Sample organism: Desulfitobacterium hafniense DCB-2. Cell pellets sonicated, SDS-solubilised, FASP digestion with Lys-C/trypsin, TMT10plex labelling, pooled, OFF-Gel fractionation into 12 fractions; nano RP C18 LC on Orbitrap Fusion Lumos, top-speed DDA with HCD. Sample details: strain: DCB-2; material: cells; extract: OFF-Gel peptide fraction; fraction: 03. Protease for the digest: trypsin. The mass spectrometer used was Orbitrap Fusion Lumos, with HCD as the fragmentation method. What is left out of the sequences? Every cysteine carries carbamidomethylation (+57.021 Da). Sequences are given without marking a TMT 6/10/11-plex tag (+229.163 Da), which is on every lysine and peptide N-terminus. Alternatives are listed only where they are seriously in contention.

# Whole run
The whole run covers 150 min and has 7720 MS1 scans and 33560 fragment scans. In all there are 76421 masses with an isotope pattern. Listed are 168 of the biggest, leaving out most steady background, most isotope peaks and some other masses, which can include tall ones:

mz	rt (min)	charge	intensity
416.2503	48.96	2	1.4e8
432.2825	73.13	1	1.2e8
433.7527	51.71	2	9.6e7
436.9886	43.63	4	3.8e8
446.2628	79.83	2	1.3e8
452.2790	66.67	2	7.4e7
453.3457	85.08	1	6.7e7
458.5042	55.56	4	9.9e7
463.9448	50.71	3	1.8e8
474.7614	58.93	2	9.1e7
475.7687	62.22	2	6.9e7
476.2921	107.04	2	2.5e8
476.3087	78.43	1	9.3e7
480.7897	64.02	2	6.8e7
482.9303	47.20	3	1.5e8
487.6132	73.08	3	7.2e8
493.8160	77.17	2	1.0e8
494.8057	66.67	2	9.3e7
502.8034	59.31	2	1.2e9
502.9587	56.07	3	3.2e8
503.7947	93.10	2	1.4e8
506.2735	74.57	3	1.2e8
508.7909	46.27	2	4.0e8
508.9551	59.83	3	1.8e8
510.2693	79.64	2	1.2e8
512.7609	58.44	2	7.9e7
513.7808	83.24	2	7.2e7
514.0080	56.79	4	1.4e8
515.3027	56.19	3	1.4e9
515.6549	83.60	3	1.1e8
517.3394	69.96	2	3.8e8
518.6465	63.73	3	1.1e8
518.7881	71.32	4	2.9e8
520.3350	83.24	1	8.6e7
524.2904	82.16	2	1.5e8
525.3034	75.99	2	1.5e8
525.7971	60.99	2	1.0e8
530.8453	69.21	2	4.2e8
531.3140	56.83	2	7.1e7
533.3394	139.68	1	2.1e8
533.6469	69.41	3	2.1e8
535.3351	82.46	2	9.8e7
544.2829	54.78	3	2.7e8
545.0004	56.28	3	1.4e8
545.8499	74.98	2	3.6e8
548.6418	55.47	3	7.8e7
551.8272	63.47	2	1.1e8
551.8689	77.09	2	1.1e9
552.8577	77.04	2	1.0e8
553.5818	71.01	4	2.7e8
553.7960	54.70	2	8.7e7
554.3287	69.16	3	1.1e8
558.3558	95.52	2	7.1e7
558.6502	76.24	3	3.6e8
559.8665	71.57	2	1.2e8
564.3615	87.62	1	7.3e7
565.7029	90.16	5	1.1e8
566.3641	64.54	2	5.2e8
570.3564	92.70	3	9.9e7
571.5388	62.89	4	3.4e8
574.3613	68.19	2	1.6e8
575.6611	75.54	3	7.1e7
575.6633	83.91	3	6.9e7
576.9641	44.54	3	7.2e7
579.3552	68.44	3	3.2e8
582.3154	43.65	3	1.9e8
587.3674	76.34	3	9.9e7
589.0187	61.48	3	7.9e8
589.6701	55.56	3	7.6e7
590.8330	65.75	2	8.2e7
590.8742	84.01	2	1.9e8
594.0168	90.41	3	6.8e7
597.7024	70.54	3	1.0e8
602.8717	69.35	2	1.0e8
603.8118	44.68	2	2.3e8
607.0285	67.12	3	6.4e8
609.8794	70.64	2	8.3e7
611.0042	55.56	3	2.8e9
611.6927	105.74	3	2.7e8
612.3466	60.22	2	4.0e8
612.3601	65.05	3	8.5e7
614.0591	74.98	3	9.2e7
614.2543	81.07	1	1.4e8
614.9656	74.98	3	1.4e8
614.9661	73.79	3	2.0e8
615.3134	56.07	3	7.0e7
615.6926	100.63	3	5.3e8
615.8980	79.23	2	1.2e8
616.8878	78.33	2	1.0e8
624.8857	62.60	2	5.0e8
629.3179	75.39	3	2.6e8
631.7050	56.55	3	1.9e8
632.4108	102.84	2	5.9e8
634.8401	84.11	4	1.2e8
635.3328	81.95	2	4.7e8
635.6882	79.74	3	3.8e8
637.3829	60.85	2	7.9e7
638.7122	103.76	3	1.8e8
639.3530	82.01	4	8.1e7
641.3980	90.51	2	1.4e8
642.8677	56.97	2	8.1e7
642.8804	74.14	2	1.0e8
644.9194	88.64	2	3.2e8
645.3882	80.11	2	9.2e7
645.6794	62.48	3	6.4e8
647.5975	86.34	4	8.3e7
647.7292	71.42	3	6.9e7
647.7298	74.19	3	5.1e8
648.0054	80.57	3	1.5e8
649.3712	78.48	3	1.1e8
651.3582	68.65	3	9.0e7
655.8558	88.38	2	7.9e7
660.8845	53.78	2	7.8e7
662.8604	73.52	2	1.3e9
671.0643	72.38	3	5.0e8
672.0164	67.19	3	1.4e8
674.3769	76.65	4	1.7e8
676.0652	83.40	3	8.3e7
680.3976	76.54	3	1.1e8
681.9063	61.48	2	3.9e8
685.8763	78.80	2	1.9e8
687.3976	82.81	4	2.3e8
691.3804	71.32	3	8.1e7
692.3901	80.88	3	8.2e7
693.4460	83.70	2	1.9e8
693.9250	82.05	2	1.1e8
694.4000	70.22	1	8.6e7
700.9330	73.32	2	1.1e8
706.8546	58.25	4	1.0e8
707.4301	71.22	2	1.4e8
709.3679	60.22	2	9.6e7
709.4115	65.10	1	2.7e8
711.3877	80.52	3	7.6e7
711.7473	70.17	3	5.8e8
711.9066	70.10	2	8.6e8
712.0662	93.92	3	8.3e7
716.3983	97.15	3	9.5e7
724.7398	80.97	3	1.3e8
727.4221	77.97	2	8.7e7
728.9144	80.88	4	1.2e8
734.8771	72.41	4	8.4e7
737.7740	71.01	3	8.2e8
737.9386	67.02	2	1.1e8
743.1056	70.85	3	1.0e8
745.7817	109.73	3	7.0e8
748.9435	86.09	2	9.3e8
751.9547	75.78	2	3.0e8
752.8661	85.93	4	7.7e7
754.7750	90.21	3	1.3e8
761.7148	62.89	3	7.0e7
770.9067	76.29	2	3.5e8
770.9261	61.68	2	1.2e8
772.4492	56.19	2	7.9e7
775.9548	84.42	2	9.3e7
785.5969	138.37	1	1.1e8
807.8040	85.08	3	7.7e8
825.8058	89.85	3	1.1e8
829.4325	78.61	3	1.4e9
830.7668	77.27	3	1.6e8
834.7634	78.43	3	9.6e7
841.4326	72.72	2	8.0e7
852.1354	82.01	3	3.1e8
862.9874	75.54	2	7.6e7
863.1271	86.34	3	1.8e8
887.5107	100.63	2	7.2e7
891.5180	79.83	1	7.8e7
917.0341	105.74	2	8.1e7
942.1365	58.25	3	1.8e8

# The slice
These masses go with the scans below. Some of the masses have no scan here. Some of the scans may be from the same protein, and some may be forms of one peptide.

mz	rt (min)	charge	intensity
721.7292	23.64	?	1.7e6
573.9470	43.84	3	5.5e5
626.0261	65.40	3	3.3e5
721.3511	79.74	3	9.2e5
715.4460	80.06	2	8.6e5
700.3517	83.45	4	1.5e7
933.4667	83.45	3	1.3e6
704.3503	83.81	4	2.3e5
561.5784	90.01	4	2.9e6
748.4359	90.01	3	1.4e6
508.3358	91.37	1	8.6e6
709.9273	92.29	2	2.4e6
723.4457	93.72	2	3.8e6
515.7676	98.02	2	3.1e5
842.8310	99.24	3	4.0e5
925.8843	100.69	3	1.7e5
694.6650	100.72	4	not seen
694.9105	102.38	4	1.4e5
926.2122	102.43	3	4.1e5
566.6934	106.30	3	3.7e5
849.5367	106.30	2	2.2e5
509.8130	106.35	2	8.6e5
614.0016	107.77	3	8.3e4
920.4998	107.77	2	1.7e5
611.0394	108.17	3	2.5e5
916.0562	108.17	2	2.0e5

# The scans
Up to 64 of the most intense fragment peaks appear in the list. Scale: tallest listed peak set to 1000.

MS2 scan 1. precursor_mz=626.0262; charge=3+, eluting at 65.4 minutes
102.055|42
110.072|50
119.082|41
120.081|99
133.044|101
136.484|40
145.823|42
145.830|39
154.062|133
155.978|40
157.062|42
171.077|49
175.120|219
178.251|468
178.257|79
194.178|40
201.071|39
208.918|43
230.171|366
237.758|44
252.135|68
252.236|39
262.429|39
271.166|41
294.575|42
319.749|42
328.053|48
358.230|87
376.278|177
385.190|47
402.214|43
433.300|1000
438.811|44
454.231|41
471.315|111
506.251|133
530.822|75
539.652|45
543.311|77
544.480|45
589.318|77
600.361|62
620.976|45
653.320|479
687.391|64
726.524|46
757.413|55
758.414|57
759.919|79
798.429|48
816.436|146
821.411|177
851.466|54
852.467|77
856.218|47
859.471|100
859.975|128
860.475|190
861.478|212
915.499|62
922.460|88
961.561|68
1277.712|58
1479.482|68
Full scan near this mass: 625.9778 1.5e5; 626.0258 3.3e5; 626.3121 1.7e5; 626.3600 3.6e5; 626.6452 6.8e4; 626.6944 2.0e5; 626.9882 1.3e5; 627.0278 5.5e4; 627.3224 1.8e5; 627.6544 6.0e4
Peptide call: QLESEVSVKNER
Conf.: 99%
Ion assignments:
y1	175.12
y6	961.56
y7²⁺	530.82
y11²⁺	759.92
b1	358.23
b2	471.32
b3	600.36
b4	687.39
b5	816.44
b6	915.50
b11²⁺	851.47
b5-H2O	798.43
imm E	102.06
tag ion	230.17

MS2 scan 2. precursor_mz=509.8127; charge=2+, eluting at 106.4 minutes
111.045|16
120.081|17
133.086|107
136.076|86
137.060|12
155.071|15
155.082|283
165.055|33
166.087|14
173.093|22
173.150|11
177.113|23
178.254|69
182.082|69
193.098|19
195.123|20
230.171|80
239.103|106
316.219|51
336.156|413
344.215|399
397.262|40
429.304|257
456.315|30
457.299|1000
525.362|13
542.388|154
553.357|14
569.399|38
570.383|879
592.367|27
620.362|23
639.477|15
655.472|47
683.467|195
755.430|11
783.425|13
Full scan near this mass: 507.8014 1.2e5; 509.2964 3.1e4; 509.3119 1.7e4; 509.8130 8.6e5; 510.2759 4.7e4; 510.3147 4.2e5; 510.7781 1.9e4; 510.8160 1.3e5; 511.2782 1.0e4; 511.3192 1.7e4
Peptide call: NLIIPGY
Conf.: 99%
Ion assignments:
y1	182.08
y2	239.10
y3	336.16
b1	344.22
b2	457.30
b3	570.38
b4	683.47
b3-NH3	553.36
a1	316.22
a2	429.30
a3	542.39
a4	655.47
internal-PG	155.08
imm Y	136.08
tag ion	230.17

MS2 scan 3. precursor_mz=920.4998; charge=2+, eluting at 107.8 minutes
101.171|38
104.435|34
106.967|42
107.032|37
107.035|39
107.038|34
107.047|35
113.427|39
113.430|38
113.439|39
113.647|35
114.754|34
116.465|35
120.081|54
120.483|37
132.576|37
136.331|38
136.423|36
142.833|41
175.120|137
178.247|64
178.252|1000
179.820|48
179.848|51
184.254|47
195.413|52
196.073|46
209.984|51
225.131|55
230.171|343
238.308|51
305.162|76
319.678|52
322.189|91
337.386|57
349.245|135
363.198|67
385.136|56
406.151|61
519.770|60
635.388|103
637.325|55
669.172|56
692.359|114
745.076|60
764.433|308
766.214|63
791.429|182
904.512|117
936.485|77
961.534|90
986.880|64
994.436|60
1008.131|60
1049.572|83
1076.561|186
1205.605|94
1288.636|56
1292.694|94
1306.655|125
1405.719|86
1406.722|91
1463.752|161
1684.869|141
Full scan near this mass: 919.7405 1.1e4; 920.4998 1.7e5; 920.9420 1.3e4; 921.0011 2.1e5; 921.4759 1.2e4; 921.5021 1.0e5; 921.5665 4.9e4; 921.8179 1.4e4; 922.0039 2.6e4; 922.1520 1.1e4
Peptide call: FGNGSVLGDETVLFR
Conf.: 99%
Ion assignments:
y1	175.12
y2	322.19
y5	635.39
y6	764.43
y8	936.49
y9	1049.57
y12	1292.69
y13	1406.72
y14	1463.75
b5	692.36
b6	791.43
b7	904.51
b8	961.53
b9	1076.56
b10	1205.61
b11	1306.66
b12	1405.72
y2-NH3	305.16
b11-H2O	1288.64
a1	349.25
imm F	120.08
tag ion	230.17

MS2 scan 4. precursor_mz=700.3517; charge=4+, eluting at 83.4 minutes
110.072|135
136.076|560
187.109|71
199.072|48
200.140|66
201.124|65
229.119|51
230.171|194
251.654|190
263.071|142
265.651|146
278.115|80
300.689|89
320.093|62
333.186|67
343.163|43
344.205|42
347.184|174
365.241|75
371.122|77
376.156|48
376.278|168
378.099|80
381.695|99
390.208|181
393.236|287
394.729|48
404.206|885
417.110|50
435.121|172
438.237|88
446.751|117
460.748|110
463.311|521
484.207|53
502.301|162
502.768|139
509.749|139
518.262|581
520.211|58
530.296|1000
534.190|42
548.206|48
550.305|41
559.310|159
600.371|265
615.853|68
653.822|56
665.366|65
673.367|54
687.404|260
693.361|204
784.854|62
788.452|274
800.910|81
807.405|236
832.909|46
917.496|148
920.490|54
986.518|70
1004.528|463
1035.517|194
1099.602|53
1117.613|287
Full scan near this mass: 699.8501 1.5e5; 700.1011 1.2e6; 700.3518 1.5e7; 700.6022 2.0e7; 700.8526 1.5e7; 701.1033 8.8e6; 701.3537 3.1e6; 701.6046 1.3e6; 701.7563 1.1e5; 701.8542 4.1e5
Peptide call: YHYNIDVGDM(ox)DILSETSHSK
Conf.: 99%
Ion assignments:
y1	376.28
y2	463.31
y3	600.37
y3²⁺	300.69
y4	687.40
y4²⁺	344.21
y5	788.45
y5²⁺	394.73
y6	917.50
y7	1004.53
y7²⁺	502.77
y8	1117.61
y8²⁺	559.31
y9²⁺	615.85
y10²⁺	673.37
y13²⁺	832.91
b1	393.24
b2	530.30
b2²⁺	265.65
b3	693.36
b3²⁺	347.18
b4	807.41
b4²⁺	404.21
b5	920.49
b5²⁺	460.75
b6	1035.52
b6²⁺	518.26
b9²⁺	653.82
b11²⁺	784.85
y7-H2O	986.52
y8-H2O	1099.60
y8-H2O²⁺	550.31
y13-CH4SO²⁺	800.91
b6-NH3²⁺	509.75
a1	365.24
a2	502.30
a3	665.37
internal-LS	201.12
internal-ID	229.12
internal-DM(ox)	263.07
internal-YN	278.12
internal-GDM(ox)	320.09
internal-NID	343.16
internal-M(ox)DI	376.16
internal-DM(ox)D	378.10
internal-GDM(ox)D	435.12
imm H	110.07
imm Y	136.08
tag ion	230.17

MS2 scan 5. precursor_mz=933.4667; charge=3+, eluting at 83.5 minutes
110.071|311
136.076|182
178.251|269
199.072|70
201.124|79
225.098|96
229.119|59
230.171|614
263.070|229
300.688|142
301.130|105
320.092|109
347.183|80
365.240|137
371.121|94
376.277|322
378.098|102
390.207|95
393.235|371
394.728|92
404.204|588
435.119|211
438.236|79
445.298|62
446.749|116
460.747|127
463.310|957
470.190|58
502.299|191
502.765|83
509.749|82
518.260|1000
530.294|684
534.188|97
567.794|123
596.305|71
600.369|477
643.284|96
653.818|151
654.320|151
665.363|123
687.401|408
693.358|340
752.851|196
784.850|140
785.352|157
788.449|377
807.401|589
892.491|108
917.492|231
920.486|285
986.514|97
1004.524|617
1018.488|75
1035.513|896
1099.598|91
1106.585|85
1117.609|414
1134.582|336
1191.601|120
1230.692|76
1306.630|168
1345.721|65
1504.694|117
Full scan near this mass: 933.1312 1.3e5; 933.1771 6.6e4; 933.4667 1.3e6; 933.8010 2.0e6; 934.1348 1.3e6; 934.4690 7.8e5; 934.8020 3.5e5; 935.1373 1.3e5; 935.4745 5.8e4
The same neutral mass as scan 4, in a different charge state and at about the same time. The peaks in common include scan 4's y3²⁺, y4, y5, y5²⁺, y6, y7, y7²⁺ and y8.
Peptide call: YHYNIDVGDM(ox)DILSETSHSK
Conf.: 99%
Ion assignments:
y1	376.28
y2	463.31
y3	600.37
y3²⁺	300.69
y4	687.40
y5	788.45
y5²⁺	394.73
y6	917.49
y7	1004.52
y7²⁺	502.77
y8	1117.61
y9	1230.69
y10	1345.72
b1	393.24
b2	530.29
b3	693.36
b3²⁺	347.18
b4	807.40
b4²⁺	404.20
b5	920.49
b5²⁺	460.75
b6	1035.51
b6²⁺	518.26
b7	1134.58
b7²⁺	567.79
b8	1191.60
b8²⁺	596.31
b9	1306.63
b9²⁺	653.82
b11²⁺	784.85
y2-H2O	445.30
y7-H2O	986.51
y8-H2O	1099.60
b6-NH3	1018.49
b6-NH3²⁺	509.75
b11-CH4SO	1504.69
a1	365.24
a2	502.30
a3	665.36
a5	892.49
a7	1106.59
internal-LS	201.12
internal-SH	225.10
internal-ID	229.12
internal-DM(ox)	263.07
internal-HY	301.13
internal-GDM(ox)	320.09
internal-DM(ox)D	378.10
internal-GDM(ox)D	435.12
imm H	110.07
imm Y	136.08
tag ion	230.17
b9²⁺ iso1	654.32
b11²⁺ iso1	785.35

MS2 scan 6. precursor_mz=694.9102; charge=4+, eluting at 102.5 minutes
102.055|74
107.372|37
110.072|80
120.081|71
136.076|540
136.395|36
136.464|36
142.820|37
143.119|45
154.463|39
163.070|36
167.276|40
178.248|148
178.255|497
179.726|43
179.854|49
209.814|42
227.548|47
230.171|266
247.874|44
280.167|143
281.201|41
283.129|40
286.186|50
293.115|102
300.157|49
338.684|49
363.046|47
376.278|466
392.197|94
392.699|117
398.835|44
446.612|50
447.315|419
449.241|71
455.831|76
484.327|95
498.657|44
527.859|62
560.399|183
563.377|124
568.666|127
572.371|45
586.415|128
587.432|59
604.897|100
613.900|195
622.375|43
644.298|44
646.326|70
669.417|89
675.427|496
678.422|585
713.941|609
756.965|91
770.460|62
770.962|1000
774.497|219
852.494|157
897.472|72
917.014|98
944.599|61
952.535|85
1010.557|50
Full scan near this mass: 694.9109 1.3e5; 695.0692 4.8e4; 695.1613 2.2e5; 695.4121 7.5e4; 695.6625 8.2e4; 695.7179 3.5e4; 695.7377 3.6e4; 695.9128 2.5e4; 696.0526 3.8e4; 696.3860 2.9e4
Peptide call: KPLIGSATEANYEAVVN(deam)LAK
Conf.: 99%
Ion assignments:
y1	376.28
y2	447.32
y3	560.40
y4	675.43
y5	774.50
y7	944.60
b1	587.43
b4²⁺	455.83
b6²⁺	527.86
b7²⁺	563.38
b8²⁺	613.90
b9²⁺	678.42
b10²⁺	713.94
b11²⁺	770.96
b12²⁺	852.49
b13²⁺	917.01
b14²⁺	952.54
b8-H2O²⁺	604.90
b9-H2O²⁺	669.42
internal-YE	293.12
internal-EAV	300.16
imm E	102.06
imm Y	136.08
tag ion	230.17

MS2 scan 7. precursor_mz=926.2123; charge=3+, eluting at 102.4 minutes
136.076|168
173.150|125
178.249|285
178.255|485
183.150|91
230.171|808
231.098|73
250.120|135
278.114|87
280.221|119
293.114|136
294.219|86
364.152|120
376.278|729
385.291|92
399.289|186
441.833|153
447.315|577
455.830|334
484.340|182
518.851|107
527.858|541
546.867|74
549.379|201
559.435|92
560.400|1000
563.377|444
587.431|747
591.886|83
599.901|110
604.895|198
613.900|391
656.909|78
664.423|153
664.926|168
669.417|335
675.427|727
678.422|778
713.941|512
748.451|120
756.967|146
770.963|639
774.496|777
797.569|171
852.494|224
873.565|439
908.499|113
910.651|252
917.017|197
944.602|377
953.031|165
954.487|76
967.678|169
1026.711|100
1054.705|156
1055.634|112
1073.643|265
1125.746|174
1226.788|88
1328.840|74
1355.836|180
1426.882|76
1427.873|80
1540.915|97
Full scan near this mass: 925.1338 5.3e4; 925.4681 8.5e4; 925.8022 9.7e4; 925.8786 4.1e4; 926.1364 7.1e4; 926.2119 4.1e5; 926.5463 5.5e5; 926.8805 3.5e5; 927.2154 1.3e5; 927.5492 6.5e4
The same neutral mass as scan 6, at another charge and at about the same time. The peaks in common include that scan's b12²⁺, b13²⁺, y1, y2, y3, y4, y5 and y7.
Peptide call: KPLIGSATEANYEAVVN(deam)LAK
Conf.: 99%
Ion assignments:
y1	376.28
y2	447.32
y3	560.40
y4	675.43
y5	774.50
y6	873.57
y7	944.60
y8	1073.64
b1	587.43
b1²⁺	294.22
b3	797.57
b3²⁺	399.29
b4	910.65
b4²⁺	455.83
b5	967.68
b5²⁺	484.34
b6	1054.71
b6²⁺	527.86
b7	1125.75
b7²⁺	563.38
b8	1226.79
b8²⁺	613.90
b9	1355.84
b9²⁺	678.42
b10	1426.88
b10²⁺	713.94
b11	1540.92
b11²⁺	770.96
b12²⁺	852.49
b13²⁺	917.02
y8-H2O	1055.63
b6-H2O²⁺	518.85
b8-H2O²⁺	604.90
b9-H2O²⁺	669.42
b13-NH3²⁺	908.50
a1	559.44
a6	1026.71
internal-TE	231.10
internal-NY-CO	250.12
internal-NY	278.11
internal-YE	293.11
internal-YEA	364.15
imm Y	136.08
tag ion	230.17

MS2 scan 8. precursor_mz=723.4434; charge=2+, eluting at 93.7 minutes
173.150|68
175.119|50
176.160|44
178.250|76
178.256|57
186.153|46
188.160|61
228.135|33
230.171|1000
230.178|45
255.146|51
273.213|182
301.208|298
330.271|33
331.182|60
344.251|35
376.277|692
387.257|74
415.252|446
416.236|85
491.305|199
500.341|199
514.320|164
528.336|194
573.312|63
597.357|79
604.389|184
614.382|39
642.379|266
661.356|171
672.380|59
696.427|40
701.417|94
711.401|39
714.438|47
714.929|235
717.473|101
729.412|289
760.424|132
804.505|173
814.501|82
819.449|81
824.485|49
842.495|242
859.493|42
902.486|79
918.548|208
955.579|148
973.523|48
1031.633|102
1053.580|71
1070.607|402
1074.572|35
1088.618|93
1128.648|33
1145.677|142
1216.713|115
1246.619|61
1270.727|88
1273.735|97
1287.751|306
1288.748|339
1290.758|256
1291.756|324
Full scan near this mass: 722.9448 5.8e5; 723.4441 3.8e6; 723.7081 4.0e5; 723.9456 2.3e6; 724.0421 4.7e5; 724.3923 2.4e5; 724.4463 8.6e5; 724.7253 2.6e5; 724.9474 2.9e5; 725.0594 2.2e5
Peptide call: ANLNSLLDK
Conf.: 99%
Ion assignments:
y1	376.28
y2	491.31
y3	604.39
y4	717.47
y5	804.51
y6	918.55
y7	1031.63
y8	1145.68
b1	301.21
b2	415.25
b3	528.34
b4	642.38
b5	729.41
b6	842.50
b7	955.58
b8	1070.61
y8-NH3	1128.65
b5-H2O	711.40
b6-H2O	824.49
b8-NH3	1053.58
a1	273.21
a2	387.26
a3	500.34
a4	614.38
a5	701.42
a6	814.50
p-H2O²⁺	714.44
p-NH3²⁺	714.93
internal-NL	228.14
tag ion	230.17
Probably mixed in: QGVM(ox)VVGDTAM(ox)FVNGLNR/3 at m/z 723.71, with y1 175.12, b3 514.32, y5 573.31, b4 661.36, y6 672.38, b5 760.42, y7 819.45, b6 859.49

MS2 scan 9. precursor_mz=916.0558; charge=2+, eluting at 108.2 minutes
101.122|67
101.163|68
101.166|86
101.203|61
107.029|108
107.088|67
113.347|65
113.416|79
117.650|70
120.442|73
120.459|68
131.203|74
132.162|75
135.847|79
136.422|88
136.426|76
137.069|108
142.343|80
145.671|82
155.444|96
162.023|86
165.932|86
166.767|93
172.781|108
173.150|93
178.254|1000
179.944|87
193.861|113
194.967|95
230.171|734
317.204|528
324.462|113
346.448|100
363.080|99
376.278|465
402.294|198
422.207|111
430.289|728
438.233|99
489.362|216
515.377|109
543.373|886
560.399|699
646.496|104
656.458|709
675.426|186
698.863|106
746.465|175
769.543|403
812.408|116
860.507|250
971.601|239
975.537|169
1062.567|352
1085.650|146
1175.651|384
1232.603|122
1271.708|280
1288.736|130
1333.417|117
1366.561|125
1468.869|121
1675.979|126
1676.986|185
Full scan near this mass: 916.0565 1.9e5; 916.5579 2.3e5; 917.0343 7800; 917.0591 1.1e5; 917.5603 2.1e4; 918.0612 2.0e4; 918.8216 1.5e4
Peptide call: SLLLLSDNADALK
Conf.: 99%
Ion assignments:
y1	376.28
y2	489.36
y3	560.40
y4	675.43
y5	746.47
y6	860.51
y7	975.54
y8	1062.57
y9	1175.65
y10	1288.74
b1	317.20
b2	430.29
b3	543.37
b4	656.46
b5	769.54
b7	971.60
b8	1085.65
b10	1271.71
a2	402.29
a3	515.38
tag ion	230.17

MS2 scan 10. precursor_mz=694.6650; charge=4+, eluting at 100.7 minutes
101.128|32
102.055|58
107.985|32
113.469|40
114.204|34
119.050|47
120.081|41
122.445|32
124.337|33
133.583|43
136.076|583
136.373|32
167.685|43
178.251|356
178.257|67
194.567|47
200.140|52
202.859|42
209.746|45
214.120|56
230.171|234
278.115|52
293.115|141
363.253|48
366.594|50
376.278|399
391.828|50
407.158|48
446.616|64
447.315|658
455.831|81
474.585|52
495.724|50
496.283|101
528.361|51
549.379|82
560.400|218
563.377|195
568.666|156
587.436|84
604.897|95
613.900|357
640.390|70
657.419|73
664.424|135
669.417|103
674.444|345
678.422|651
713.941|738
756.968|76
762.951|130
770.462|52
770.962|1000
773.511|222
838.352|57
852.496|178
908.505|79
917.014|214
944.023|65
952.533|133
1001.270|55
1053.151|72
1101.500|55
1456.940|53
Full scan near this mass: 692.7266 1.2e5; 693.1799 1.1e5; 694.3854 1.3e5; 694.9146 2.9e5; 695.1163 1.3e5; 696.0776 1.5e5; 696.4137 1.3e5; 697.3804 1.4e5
Compared with scan 6, this peptide measures about 0.98 Da lighter. Recurring here: scan 6's b10²⁺, b11²⁺, b12²⁺, b13²⁺, b14²⁺, y1, y2 and y3. Moved by the same mass: scan 6's y4 to 674.44, y5 to 773.51.
Peptide call: KPLIGSATEANYEAVVNLAK
Conf.: 99%
Ion assignments:
y1	376.28
y2	447.32
y3	560.40
y4	674.44
y5	773.51
b1	587.44
b4²⁺	455.83
b7²⁺	563.38
b8²⁺	613.90
b9²⁺	678.42
b10²⁺	713.94
b11²⁺	770.96
b12²⁺	852.50
b13²⁺	917.01
b14²⁺	952.53
y4-NH3	657.42
b8-H2O²⁺	604.90
b9-H2O²⁺	669.42
b13-NH3²⁺	908.51
b14-NH3²⁺	944.02
internal-VN	214.12
internal-NY	278.12
internal-YE	293.12
internal-NYE	407.16
imm E	102.06
imm Y	136.08
tag ion	230.17

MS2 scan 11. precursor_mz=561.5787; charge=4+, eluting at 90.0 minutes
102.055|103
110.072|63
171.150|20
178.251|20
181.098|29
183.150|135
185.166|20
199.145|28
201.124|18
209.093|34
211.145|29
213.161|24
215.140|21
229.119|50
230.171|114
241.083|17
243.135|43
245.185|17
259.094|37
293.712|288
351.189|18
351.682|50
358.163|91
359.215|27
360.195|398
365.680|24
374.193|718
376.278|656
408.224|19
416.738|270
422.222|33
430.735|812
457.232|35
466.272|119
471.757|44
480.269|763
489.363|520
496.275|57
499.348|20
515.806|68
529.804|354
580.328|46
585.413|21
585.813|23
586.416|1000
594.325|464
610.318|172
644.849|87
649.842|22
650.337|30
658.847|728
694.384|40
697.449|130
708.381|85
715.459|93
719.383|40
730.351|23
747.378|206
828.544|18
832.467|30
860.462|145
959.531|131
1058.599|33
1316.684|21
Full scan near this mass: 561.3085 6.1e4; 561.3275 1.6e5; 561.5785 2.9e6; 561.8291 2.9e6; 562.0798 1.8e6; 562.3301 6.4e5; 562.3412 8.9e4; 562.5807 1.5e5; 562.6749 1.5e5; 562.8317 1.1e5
Peptide call: EHNHLVVEEVLEPLK
Conf.: 99%
Ion assignments:
y1	376.28
y2	489.36
y2²⁺	245.19
y3	586.42
y3²⁺	293.71
y4	715.46
y5	828.54
b1	359.22
b2	496.28
b3	610.32
b4	747.38
b4²⁺	374.19
b5	860.46
b5²⁺	430.74
b6	959.53
b6²⁺	480.27
b7	1058.60
b7²⁺	529.80
b8²⁺	594.33
b9	1316.68
b9²⁺	658.85
b10²⁺	708.38
y4-H2O	697.45
b4-NH3	730.35
b4-NH3²⁺	365.68
b5-NH3²⁺	422.22
b6-NH3²⁺	471.76
b8-NH3²⁺	585.81
b9-H2O²⁺	649.84
b9-NH3²⁺	650.34
a4	719.38
a5	832.47
internal-VV-CO	171.15
internal-PL-CO	183.15
internal-LV-CO	185.17
internal-VV	199.15
internal-VE-CO	201.12
internal-PL	211.15
internal-LV	213.16
internal-LE-CO	215.14
internal-VE	229.12
internal-EE-H2O	241.08
internal-LE	243.14
internal-EE	259.09
internal-VEE	358.16
internal-VVEE	457.23
imm E	102.06
imm H	110.07
tag ion	230.17

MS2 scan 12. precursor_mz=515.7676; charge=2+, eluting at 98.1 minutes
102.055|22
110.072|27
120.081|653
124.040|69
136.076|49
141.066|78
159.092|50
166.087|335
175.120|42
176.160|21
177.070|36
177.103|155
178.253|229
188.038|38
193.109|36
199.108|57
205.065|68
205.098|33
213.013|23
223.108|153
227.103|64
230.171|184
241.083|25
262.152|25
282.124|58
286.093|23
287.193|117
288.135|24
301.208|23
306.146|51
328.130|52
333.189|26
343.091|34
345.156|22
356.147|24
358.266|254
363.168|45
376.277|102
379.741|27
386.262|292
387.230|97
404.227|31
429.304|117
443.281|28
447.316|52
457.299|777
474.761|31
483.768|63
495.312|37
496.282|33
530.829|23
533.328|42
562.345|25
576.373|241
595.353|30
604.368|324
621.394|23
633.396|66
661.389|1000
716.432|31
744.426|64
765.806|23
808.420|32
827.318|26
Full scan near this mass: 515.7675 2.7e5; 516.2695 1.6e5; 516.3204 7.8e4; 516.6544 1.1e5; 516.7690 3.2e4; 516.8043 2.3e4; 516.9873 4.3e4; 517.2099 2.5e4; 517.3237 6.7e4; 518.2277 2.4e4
Peptide call: GVAFGM(ox)GF
Conf.: 99%
Ion assignments:
y1	166.09
y2	223.11
b1	287.19
b2	386.26
b3	457.30
b4	604.37
b5	661.39
b6	808.42
y2-H2O	205.10
y3-CH4SO	306.15
y4-CH4SO	363.17
b6-CH4SO	744.43
a2	358.27
a3	429.30
a4	576.37
a5	633.40
p-CH4SO²⁺	483.77
internal-GM(ox)-CO	177.07
internal-GM(ox)	205.07
imm F	120.08
tag ion	230.17

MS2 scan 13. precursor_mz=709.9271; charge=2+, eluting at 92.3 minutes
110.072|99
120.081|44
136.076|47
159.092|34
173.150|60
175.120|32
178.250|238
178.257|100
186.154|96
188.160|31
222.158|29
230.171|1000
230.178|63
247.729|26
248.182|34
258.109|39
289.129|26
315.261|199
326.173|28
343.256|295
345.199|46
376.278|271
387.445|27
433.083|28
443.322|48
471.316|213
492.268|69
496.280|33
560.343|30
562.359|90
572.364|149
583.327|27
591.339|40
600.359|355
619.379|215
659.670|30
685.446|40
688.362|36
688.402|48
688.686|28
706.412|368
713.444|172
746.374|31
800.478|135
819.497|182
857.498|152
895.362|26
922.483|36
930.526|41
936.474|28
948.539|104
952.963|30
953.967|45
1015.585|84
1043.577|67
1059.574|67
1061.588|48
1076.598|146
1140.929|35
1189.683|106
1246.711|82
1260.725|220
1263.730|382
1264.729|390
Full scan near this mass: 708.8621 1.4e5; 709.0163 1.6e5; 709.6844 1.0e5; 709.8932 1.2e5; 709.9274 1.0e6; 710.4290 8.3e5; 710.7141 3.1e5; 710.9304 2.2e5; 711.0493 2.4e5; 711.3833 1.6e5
Peptide call: LQEISGWK
Conf.: 99%
Ion assignments:
y1	376.28
y2	562.36
y3	619.38
y4	706.41
y5	819.50
y6	948.54
y7	1076.60
b1	343.26
b2	471.32
b3	600.36
b4	713.44
b5	800.48
b6	857.50
b7	1043.58
y4-H2O	688.40
y4-NH3²⁺	345.20
y6-H2O	930.53
y7-NH3	1059.57
b3-NH3	583.33
a1	315.26
a2	443.32
a3	572.36
a4	685.45
a7	1015.59
internal-QE	258.11
imm W	159.09
tag ion	230.17

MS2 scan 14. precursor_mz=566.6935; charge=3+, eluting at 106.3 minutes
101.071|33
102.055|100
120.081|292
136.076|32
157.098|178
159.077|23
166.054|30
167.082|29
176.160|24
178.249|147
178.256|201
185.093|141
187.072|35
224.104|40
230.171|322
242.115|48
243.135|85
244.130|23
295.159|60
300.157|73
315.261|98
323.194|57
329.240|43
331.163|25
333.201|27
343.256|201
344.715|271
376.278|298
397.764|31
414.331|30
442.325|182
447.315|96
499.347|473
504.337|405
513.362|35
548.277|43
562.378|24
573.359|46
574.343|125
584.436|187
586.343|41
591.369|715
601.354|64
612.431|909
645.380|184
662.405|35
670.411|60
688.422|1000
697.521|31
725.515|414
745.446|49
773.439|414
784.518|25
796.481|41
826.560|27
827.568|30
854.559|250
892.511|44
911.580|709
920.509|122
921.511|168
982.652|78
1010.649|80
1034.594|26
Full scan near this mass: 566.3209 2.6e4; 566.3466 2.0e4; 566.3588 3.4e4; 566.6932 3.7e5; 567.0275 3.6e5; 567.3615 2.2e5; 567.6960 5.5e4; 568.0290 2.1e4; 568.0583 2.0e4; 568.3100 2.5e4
Peptide call: LVGILEGVPSGAK
Conf.: 99%
Ion assignments:
y1	376.28
y2	447.32
y3	504.34
y4	591.37
y5	688.42
y5²⁺	344.72
b1	343.26
b2	442.33
b3	499.35
b4	612.43
b5	725.52
b6	854.56
b7	911.58
b8	1010.65
y4-H2O	573.36
y4-NH3	574.34
y5-H2O	670.41
a1	315.26
a2	414.33
a4	584.44
a5	697.52
a6	826.56
a8	982.65
internal-VG	157.10
internal-EG-CO	159.08
internal-PS-H2O	167.08
internal-PS	185.09
internal-EG	187.07
internal-PSG-H2O	224.10
internal-PSG	242.12
internal-LE	243.14
internal-LEG	300.16
imm E	102.06
tag ion	230.17

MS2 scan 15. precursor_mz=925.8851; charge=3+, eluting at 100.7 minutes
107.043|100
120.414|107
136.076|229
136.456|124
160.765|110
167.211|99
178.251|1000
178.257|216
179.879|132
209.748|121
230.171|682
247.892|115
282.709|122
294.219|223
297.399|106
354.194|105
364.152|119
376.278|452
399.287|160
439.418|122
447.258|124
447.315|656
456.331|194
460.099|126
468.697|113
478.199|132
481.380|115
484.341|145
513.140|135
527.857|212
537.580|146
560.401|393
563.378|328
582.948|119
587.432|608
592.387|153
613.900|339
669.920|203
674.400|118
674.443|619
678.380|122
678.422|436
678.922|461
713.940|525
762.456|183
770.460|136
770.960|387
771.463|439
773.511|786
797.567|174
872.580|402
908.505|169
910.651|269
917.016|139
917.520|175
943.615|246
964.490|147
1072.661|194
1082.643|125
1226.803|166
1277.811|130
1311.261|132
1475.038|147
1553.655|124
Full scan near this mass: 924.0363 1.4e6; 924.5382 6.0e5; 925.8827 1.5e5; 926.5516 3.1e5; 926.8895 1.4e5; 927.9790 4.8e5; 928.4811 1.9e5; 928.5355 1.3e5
Same neutral mass as scan 10, in a different charge state and at about the same time. Recurring here: that scan's b10²⁺, b11²⁺, b13²⁺, y1, y2, y3, y4 and y5.
Peptide call: KPLIGSATEANYEAVVNLAK
Conf.: 99%
Ion assignments:
y1	376.28
y2	447.32
y3	560.40
y4	674.44
y5	773.51
y6	872.58
y7	943.62
y8	1072.66
b1	587.43
b1²⁺	294.22
b3	797.57
b3²⁺	399.29
b4	910.65
b5²⁺	484.34
b6²⁺	527.86
b7²⁺	563.38
b8	1226.80
b8²⁺	613.90
b9²⁺	678.42
b10²⁺	713.94
b11²⁺	770.96
b13²⁺	917.02
b13-NH3²⁺	908.51
internal-YEA	364.15
internal-EANY	478.20
imm Y	136.08
tag ion	230.17
b9²⁺ iso1	678.92
b11²⁺ iso1	771.46
b13²⁺ iso1	917.52

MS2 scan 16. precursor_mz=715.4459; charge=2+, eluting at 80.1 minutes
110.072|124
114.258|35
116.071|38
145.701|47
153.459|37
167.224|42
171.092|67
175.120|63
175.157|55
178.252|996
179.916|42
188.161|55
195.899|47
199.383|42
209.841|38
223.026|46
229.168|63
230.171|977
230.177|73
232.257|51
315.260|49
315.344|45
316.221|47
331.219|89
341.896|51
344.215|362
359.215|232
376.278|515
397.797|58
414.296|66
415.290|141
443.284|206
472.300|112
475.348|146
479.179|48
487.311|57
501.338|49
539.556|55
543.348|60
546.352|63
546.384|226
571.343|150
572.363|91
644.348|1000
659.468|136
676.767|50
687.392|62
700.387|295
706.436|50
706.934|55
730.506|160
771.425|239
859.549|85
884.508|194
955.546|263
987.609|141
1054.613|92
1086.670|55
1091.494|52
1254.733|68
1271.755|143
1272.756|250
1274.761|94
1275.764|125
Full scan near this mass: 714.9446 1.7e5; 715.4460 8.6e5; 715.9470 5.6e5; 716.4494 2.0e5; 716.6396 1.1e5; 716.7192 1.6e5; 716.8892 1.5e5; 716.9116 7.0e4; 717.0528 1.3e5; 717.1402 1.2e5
Peptide call: NVQEALAVK
Conf.: 99%
Ion assignments:
y1	376.28
y2	475.35
y3	546.38
y4	659.47
y5	730.51
y6	859.55
y7	987.61
y8	1086.67
b1	344.22
b2	443.28
b3	571.34
b4	700.39
b5	771.43
b6	884.51
b7	955.55
b8	1054.61
a1	316.22
a2	415.29
a3	543.35
p-H2O²⁺	706.44
p-NH3²⁺	706.93
tag ion	230.17

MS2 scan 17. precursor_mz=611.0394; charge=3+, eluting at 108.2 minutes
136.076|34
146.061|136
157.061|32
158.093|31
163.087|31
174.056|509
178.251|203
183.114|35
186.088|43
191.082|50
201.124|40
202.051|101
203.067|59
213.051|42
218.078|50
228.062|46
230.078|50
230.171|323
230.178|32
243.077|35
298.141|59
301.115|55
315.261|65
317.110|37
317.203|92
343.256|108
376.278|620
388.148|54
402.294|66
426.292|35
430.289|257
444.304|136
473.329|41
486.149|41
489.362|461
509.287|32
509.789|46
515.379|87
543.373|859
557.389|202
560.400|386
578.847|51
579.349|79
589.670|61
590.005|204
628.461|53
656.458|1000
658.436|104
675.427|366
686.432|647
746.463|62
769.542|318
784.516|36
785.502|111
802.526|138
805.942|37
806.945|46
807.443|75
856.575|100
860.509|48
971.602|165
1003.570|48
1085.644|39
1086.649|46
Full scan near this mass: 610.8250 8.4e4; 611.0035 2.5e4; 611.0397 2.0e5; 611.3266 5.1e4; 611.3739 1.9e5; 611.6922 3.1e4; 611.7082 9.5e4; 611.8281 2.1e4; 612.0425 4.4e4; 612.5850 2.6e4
Same neutral mass as scan 9, in a different charge state and at about the same time. The peaks in common include scan 9's b7, b8, y1, y2, y3, y4, y5 and y6.
Peptide call: SLLLLSDNADALK
Conf.: 99%
Ion assignments:
y1	376.28
y2	489.36
y3	560.40
y4	675.43
y5	746.46
y6	860.51
b1	317.20
b2	430.29
b3	543.37
b4	656.46
b5	769.54
b6	856.58
b7	971.60
b8	1085.64
a2	402.29
a3	515.38
a4	628.46
internal-NA-CO	158.09
internal-LS-H2O	183.11
internal-NA	186.09
internal-LS	201.12
internal-SD	203.07
internal-DN	230.08
internal-DNA	301.12
internal-SDN	317.11
internal-SDNA	388.15
tag ion	230.17
b8 iso1	1086.65

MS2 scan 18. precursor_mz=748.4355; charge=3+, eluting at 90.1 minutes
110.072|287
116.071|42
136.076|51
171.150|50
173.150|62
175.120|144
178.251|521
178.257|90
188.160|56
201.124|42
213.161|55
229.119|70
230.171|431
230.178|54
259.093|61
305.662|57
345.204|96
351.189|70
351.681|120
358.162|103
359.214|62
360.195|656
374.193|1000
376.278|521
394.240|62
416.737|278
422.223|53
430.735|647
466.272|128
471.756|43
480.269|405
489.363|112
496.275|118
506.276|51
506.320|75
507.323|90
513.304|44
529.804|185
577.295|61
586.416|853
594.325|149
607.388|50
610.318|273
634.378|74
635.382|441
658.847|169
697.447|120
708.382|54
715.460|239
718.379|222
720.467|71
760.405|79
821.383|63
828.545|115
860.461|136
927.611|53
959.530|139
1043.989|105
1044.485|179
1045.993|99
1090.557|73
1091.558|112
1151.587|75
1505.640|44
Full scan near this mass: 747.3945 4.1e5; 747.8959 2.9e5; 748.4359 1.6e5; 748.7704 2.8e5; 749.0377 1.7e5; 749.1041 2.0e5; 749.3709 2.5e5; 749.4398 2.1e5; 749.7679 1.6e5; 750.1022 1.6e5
Same neutral mass as scan 11, in a different charge state and at about the same time. Recurring here: that scan's b8²⁺, b9²⁺, b10²⁺, y1, y2, y3, y4 and y5.
Peptide call: EHNHLVVEEVLEPLK
Conf.: 99%
Ion assignments:
y1	376.28
y2	489.36
y3	586.42
y4	715.46
y5	828.55
y6	927.61
b1	359.21
b2	496.28
b3	610.32
b3²⁺	305.66
b4²⁺	374.19
b5	860.46
b5²⁺	430.74
b6	959.53
b6²⁺	480.27
b7²⁺	529.80
b8²⁺	594.33
b9²⁺	658.85
b10²⁺	708.38
y4-H2O	697.45
y9-NH3²⁺	634.38
b5-NH3²⁺	422.22
b6-NH3²⁺	471.76
internal-VE-CO	201.12
internal-LV	213.16
internal-VE	229.12
internal-EE	259.09
internal-VEE	358.16
imm H	110.07
tag ion	230.17

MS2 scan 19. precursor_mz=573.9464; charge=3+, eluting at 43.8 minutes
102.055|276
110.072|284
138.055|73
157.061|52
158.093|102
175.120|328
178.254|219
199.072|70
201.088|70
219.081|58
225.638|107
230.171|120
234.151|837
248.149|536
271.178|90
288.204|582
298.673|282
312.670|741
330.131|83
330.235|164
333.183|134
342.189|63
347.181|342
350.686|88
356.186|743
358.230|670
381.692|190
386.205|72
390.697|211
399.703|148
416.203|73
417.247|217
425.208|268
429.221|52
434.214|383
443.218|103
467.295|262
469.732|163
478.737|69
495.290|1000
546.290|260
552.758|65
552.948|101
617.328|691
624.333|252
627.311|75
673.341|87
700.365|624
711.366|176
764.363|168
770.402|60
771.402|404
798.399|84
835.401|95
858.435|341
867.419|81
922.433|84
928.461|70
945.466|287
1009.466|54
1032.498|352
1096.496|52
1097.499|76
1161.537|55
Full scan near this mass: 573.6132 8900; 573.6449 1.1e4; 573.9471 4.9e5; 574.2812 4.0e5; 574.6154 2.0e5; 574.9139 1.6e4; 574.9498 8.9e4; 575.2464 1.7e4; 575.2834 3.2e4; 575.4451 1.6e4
Peptide call: QHESSSAM(ox)AEQ(deam)LR
Conf.: 99%
Ion assignments:
y1	175.12
y2	288.20
y3	417.25
y4	546.29
y5	617.33
y6	764.36
y7	835.40
y8	922.43
y9	1009.47
y10	1096.50
b1	358.23
b2	495.29
b2²⁺	248.15
b3	624.33
b3²⁺	312.67
b4	711.37
b4²⁺	356.19
b5	798.40
b5²⁺	399.70
b6²⁺	443.22
b7²⁺	478.74
y1-NH3	158.09
y2-NH3	271.18
y6-CH4SO	700.37
y7-CH4SO	771.40
y8-CH4SO	858.44
y9-CH4SO	945.47
y10-CH4SO	1032.50
y11-CH4SO	1161.54
b4-H2O²⁺	347.18
b5-H2O²⁺	390.70
b6-H2O	867.42
b6-H2O²⁺	434.21
b7-H2O²⁺	469.73
a1	330.24
a2	467.30
a5	770.40
internal-AE	201.09
internal-AM(ox)	219.08
internal-AEQ(deam)	330.13
imm E	102.06
imm H	110.07
tag ion	230.17

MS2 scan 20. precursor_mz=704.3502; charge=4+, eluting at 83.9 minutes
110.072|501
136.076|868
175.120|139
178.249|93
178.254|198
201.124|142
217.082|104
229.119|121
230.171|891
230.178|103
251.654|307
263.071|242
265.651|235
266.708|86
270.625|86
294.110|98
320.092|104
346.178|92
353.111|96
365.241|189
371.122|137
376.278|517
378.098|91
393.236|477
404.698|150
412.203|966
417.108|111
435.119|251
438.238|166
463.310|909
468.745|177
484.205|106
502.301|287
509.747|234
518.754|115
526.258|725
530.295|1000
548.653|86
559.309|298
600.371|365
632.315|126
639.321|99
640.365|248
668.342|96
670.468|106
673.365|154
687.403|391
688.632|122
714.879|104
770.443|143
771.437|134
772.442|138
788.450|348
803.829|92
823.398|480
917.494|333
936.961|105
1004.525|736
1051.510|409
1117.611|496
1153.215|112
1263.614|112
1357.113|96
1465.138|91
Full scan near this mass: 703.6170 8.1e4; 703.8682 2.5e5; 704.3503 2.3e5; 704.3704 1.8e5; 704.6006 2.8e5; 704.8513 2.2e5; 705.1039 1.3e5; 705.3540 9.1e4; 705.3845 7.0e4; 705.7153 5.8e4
Peptide call: no reliable match

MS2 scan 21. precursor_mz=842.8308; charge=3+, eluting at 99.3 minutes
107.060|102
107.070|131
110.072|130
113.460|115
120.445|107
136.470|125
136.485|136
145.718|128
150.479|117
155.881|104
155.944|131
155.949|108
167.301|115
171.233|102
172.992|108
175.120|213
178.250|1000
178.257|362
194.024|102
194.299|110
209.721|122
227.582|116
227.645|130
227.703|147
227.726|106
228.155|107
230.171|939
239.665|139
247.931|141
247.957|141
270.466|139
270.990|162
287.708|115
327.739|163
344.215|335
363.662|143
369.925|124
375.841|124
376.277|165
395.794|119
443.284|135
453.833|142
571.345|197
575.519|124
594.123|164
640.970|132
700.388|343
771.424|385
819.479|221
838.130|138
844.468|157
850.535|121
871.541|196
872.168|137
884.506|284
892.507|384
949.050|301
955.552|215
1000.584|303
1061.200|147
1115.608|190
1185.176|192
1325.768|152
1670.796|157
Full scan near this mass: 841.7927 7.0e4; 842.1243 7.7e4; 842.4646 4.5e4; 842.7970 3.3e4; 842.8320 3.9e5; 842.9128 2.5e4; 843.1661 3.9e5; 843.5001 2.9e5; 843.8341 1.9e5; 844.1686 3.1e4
Compared with scan 16, the neutral mass is about 1096.59 Da heavier. Recurring here: scan 16's b1, b2, b3, b4, b5, b6 and b7.
Peptide call: NVQEALAVKDEQLQIITR
Conf.: 99%
Ion assignments:
y1	175.12
y7	871.54
y8	1000.58
y9	1115.61
b1	344.22
b2	443.28
b3	571.35
b4	700.39
b5	771.42
b6	884.51
b7	955.55
b12²⁺	892.51
b13²⁺	949.05
tag ion	230.17

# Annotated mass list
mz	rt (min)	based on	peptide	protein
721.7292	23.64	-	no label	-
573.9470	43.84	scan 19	QHESSSAM(ox)AEQ(deam)LR	Phage shock protein A, PspA (B8G2I5)
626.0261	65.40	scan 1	QLESEVSVKNER	Methyltransferase type 12 (B8FVR5)
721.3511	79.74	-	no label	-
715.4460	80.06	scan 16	NVQEALAVK	Methyltransferase type 12 (B8FVR5)
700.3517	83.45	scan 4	YHYNIDVGDM(ox)DILSETSHSK	Methyltransferase type 12 (B8FVR5)
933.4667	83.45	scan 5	YHYNIDVGDM(ox)DILSETSHSK	Methyltransferase type 12 (B8FVR5)
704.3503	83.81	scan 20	no label	-
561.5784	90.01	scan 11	EHNHLVVEEVLEPLK	Agmatinase (B8FZG3)
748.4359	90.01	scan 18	EHNHLVVEEVLEPLK	Agmatinase (B8FZG3)
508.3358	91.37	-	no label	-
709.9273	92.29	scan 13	LQEISGWK	CO dehydrogenase/acetyl-CoA synthase delta subunit, TIM barrel (B8FXA1)
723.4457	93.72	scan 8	ANLNSLLDK	Phage shock protein A, PspA (B8G2I5)
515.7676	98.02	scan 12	GVAFGM(ox)GF	aroC
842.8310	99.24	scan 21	NVQEALAVKDEQLQIITR	Methyltransferase type 12 (B8FVR5)
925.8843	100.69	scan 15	KPLIGSATEANYEAVVNLAK	CO dehydrogenase/acetyl-CoA synthase delta subunit, TIM barrel (B8FXA1)
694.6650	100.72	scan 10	KPLIGSATEANYEAVVNLAK	CO dehydrogenase/acetyl-CoA synthase delta subunit, TIM barrel (B8FXA1)
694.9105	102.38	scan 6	KPLIGSATEANYEAVVN(deam)LAK	CO dehydrogenase/acetyl-CoA synthase delta subunit, TIM barrel (B8FXA1)
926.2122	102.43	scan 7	KPLIGSATEANYEAVVN(deam)LAK	CO dehydrogenase/acetyl-CoA synthase delta subunit, TIM barrel (B8FXA1)
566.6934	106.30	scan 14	LVGILEGVPSGAK	aroC
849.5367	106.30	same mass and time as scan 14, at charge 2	LVGILEGVPSGAK	aroC
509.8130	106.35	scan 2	NLIIPGY	CO dehydrogenase/acetyl-CoA synthase delta subunit, TIM barrel (B8FXA1)
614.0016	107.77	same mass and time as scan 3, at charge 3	FGNGSVLGDETVLFR	CO dehydrogenase/acetyl-CoA synthase delta subunit, TIM barrel (B8FXA1)
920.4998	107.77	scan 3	FGNGSVLGDETVLFR	CO dehydrogenase/acetyl-CoA synthase delta subunit, TIM barrel (B8FXA1)
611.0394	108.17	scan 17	SLLLLSDNADALK	CO dehydrogenase/acetyl-CoA synthase delta subunit, TIM barrel (B8FXA1)
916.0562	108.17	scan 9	SLLLLSDNADALK	CO dehydrogenase/acetyl-CoA synthase delta subunit, TIM barrel (B8FXA1)

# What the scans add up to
- Scans 1, 4, 5, 16 and 21: 4 peptides of Methyltransferase type 12 (Dhaf_4464, B8FVR5). These scans cover residues 7-26, 412-429 and 461-472 of its 543 residues.
- Scans 2, 3, 6, 7, 9, 10, 13, 15 and 17: 5 peptides of CO dehydrogenase/acetyl-CoA synthase delta subunit, TIM barrel (Dhaf_2796, B8FXA1). These scans cover residues 66-80, 154-166, 176-195, 401-407 and 415-422 of its 440 residues.
- Scans 8 and 19: 2 peptides of Phage shock protein A, PspA (Dhaf_3317, B8G2I5). These scans cover residues 13-21 and 107-119 of its 222 residues.
- Scans 12 and 14: 2 peptides of Chorismate synthase (aroC, B8FQ92). These scans cover residues 14-26 and 249-256 of its 382 residues.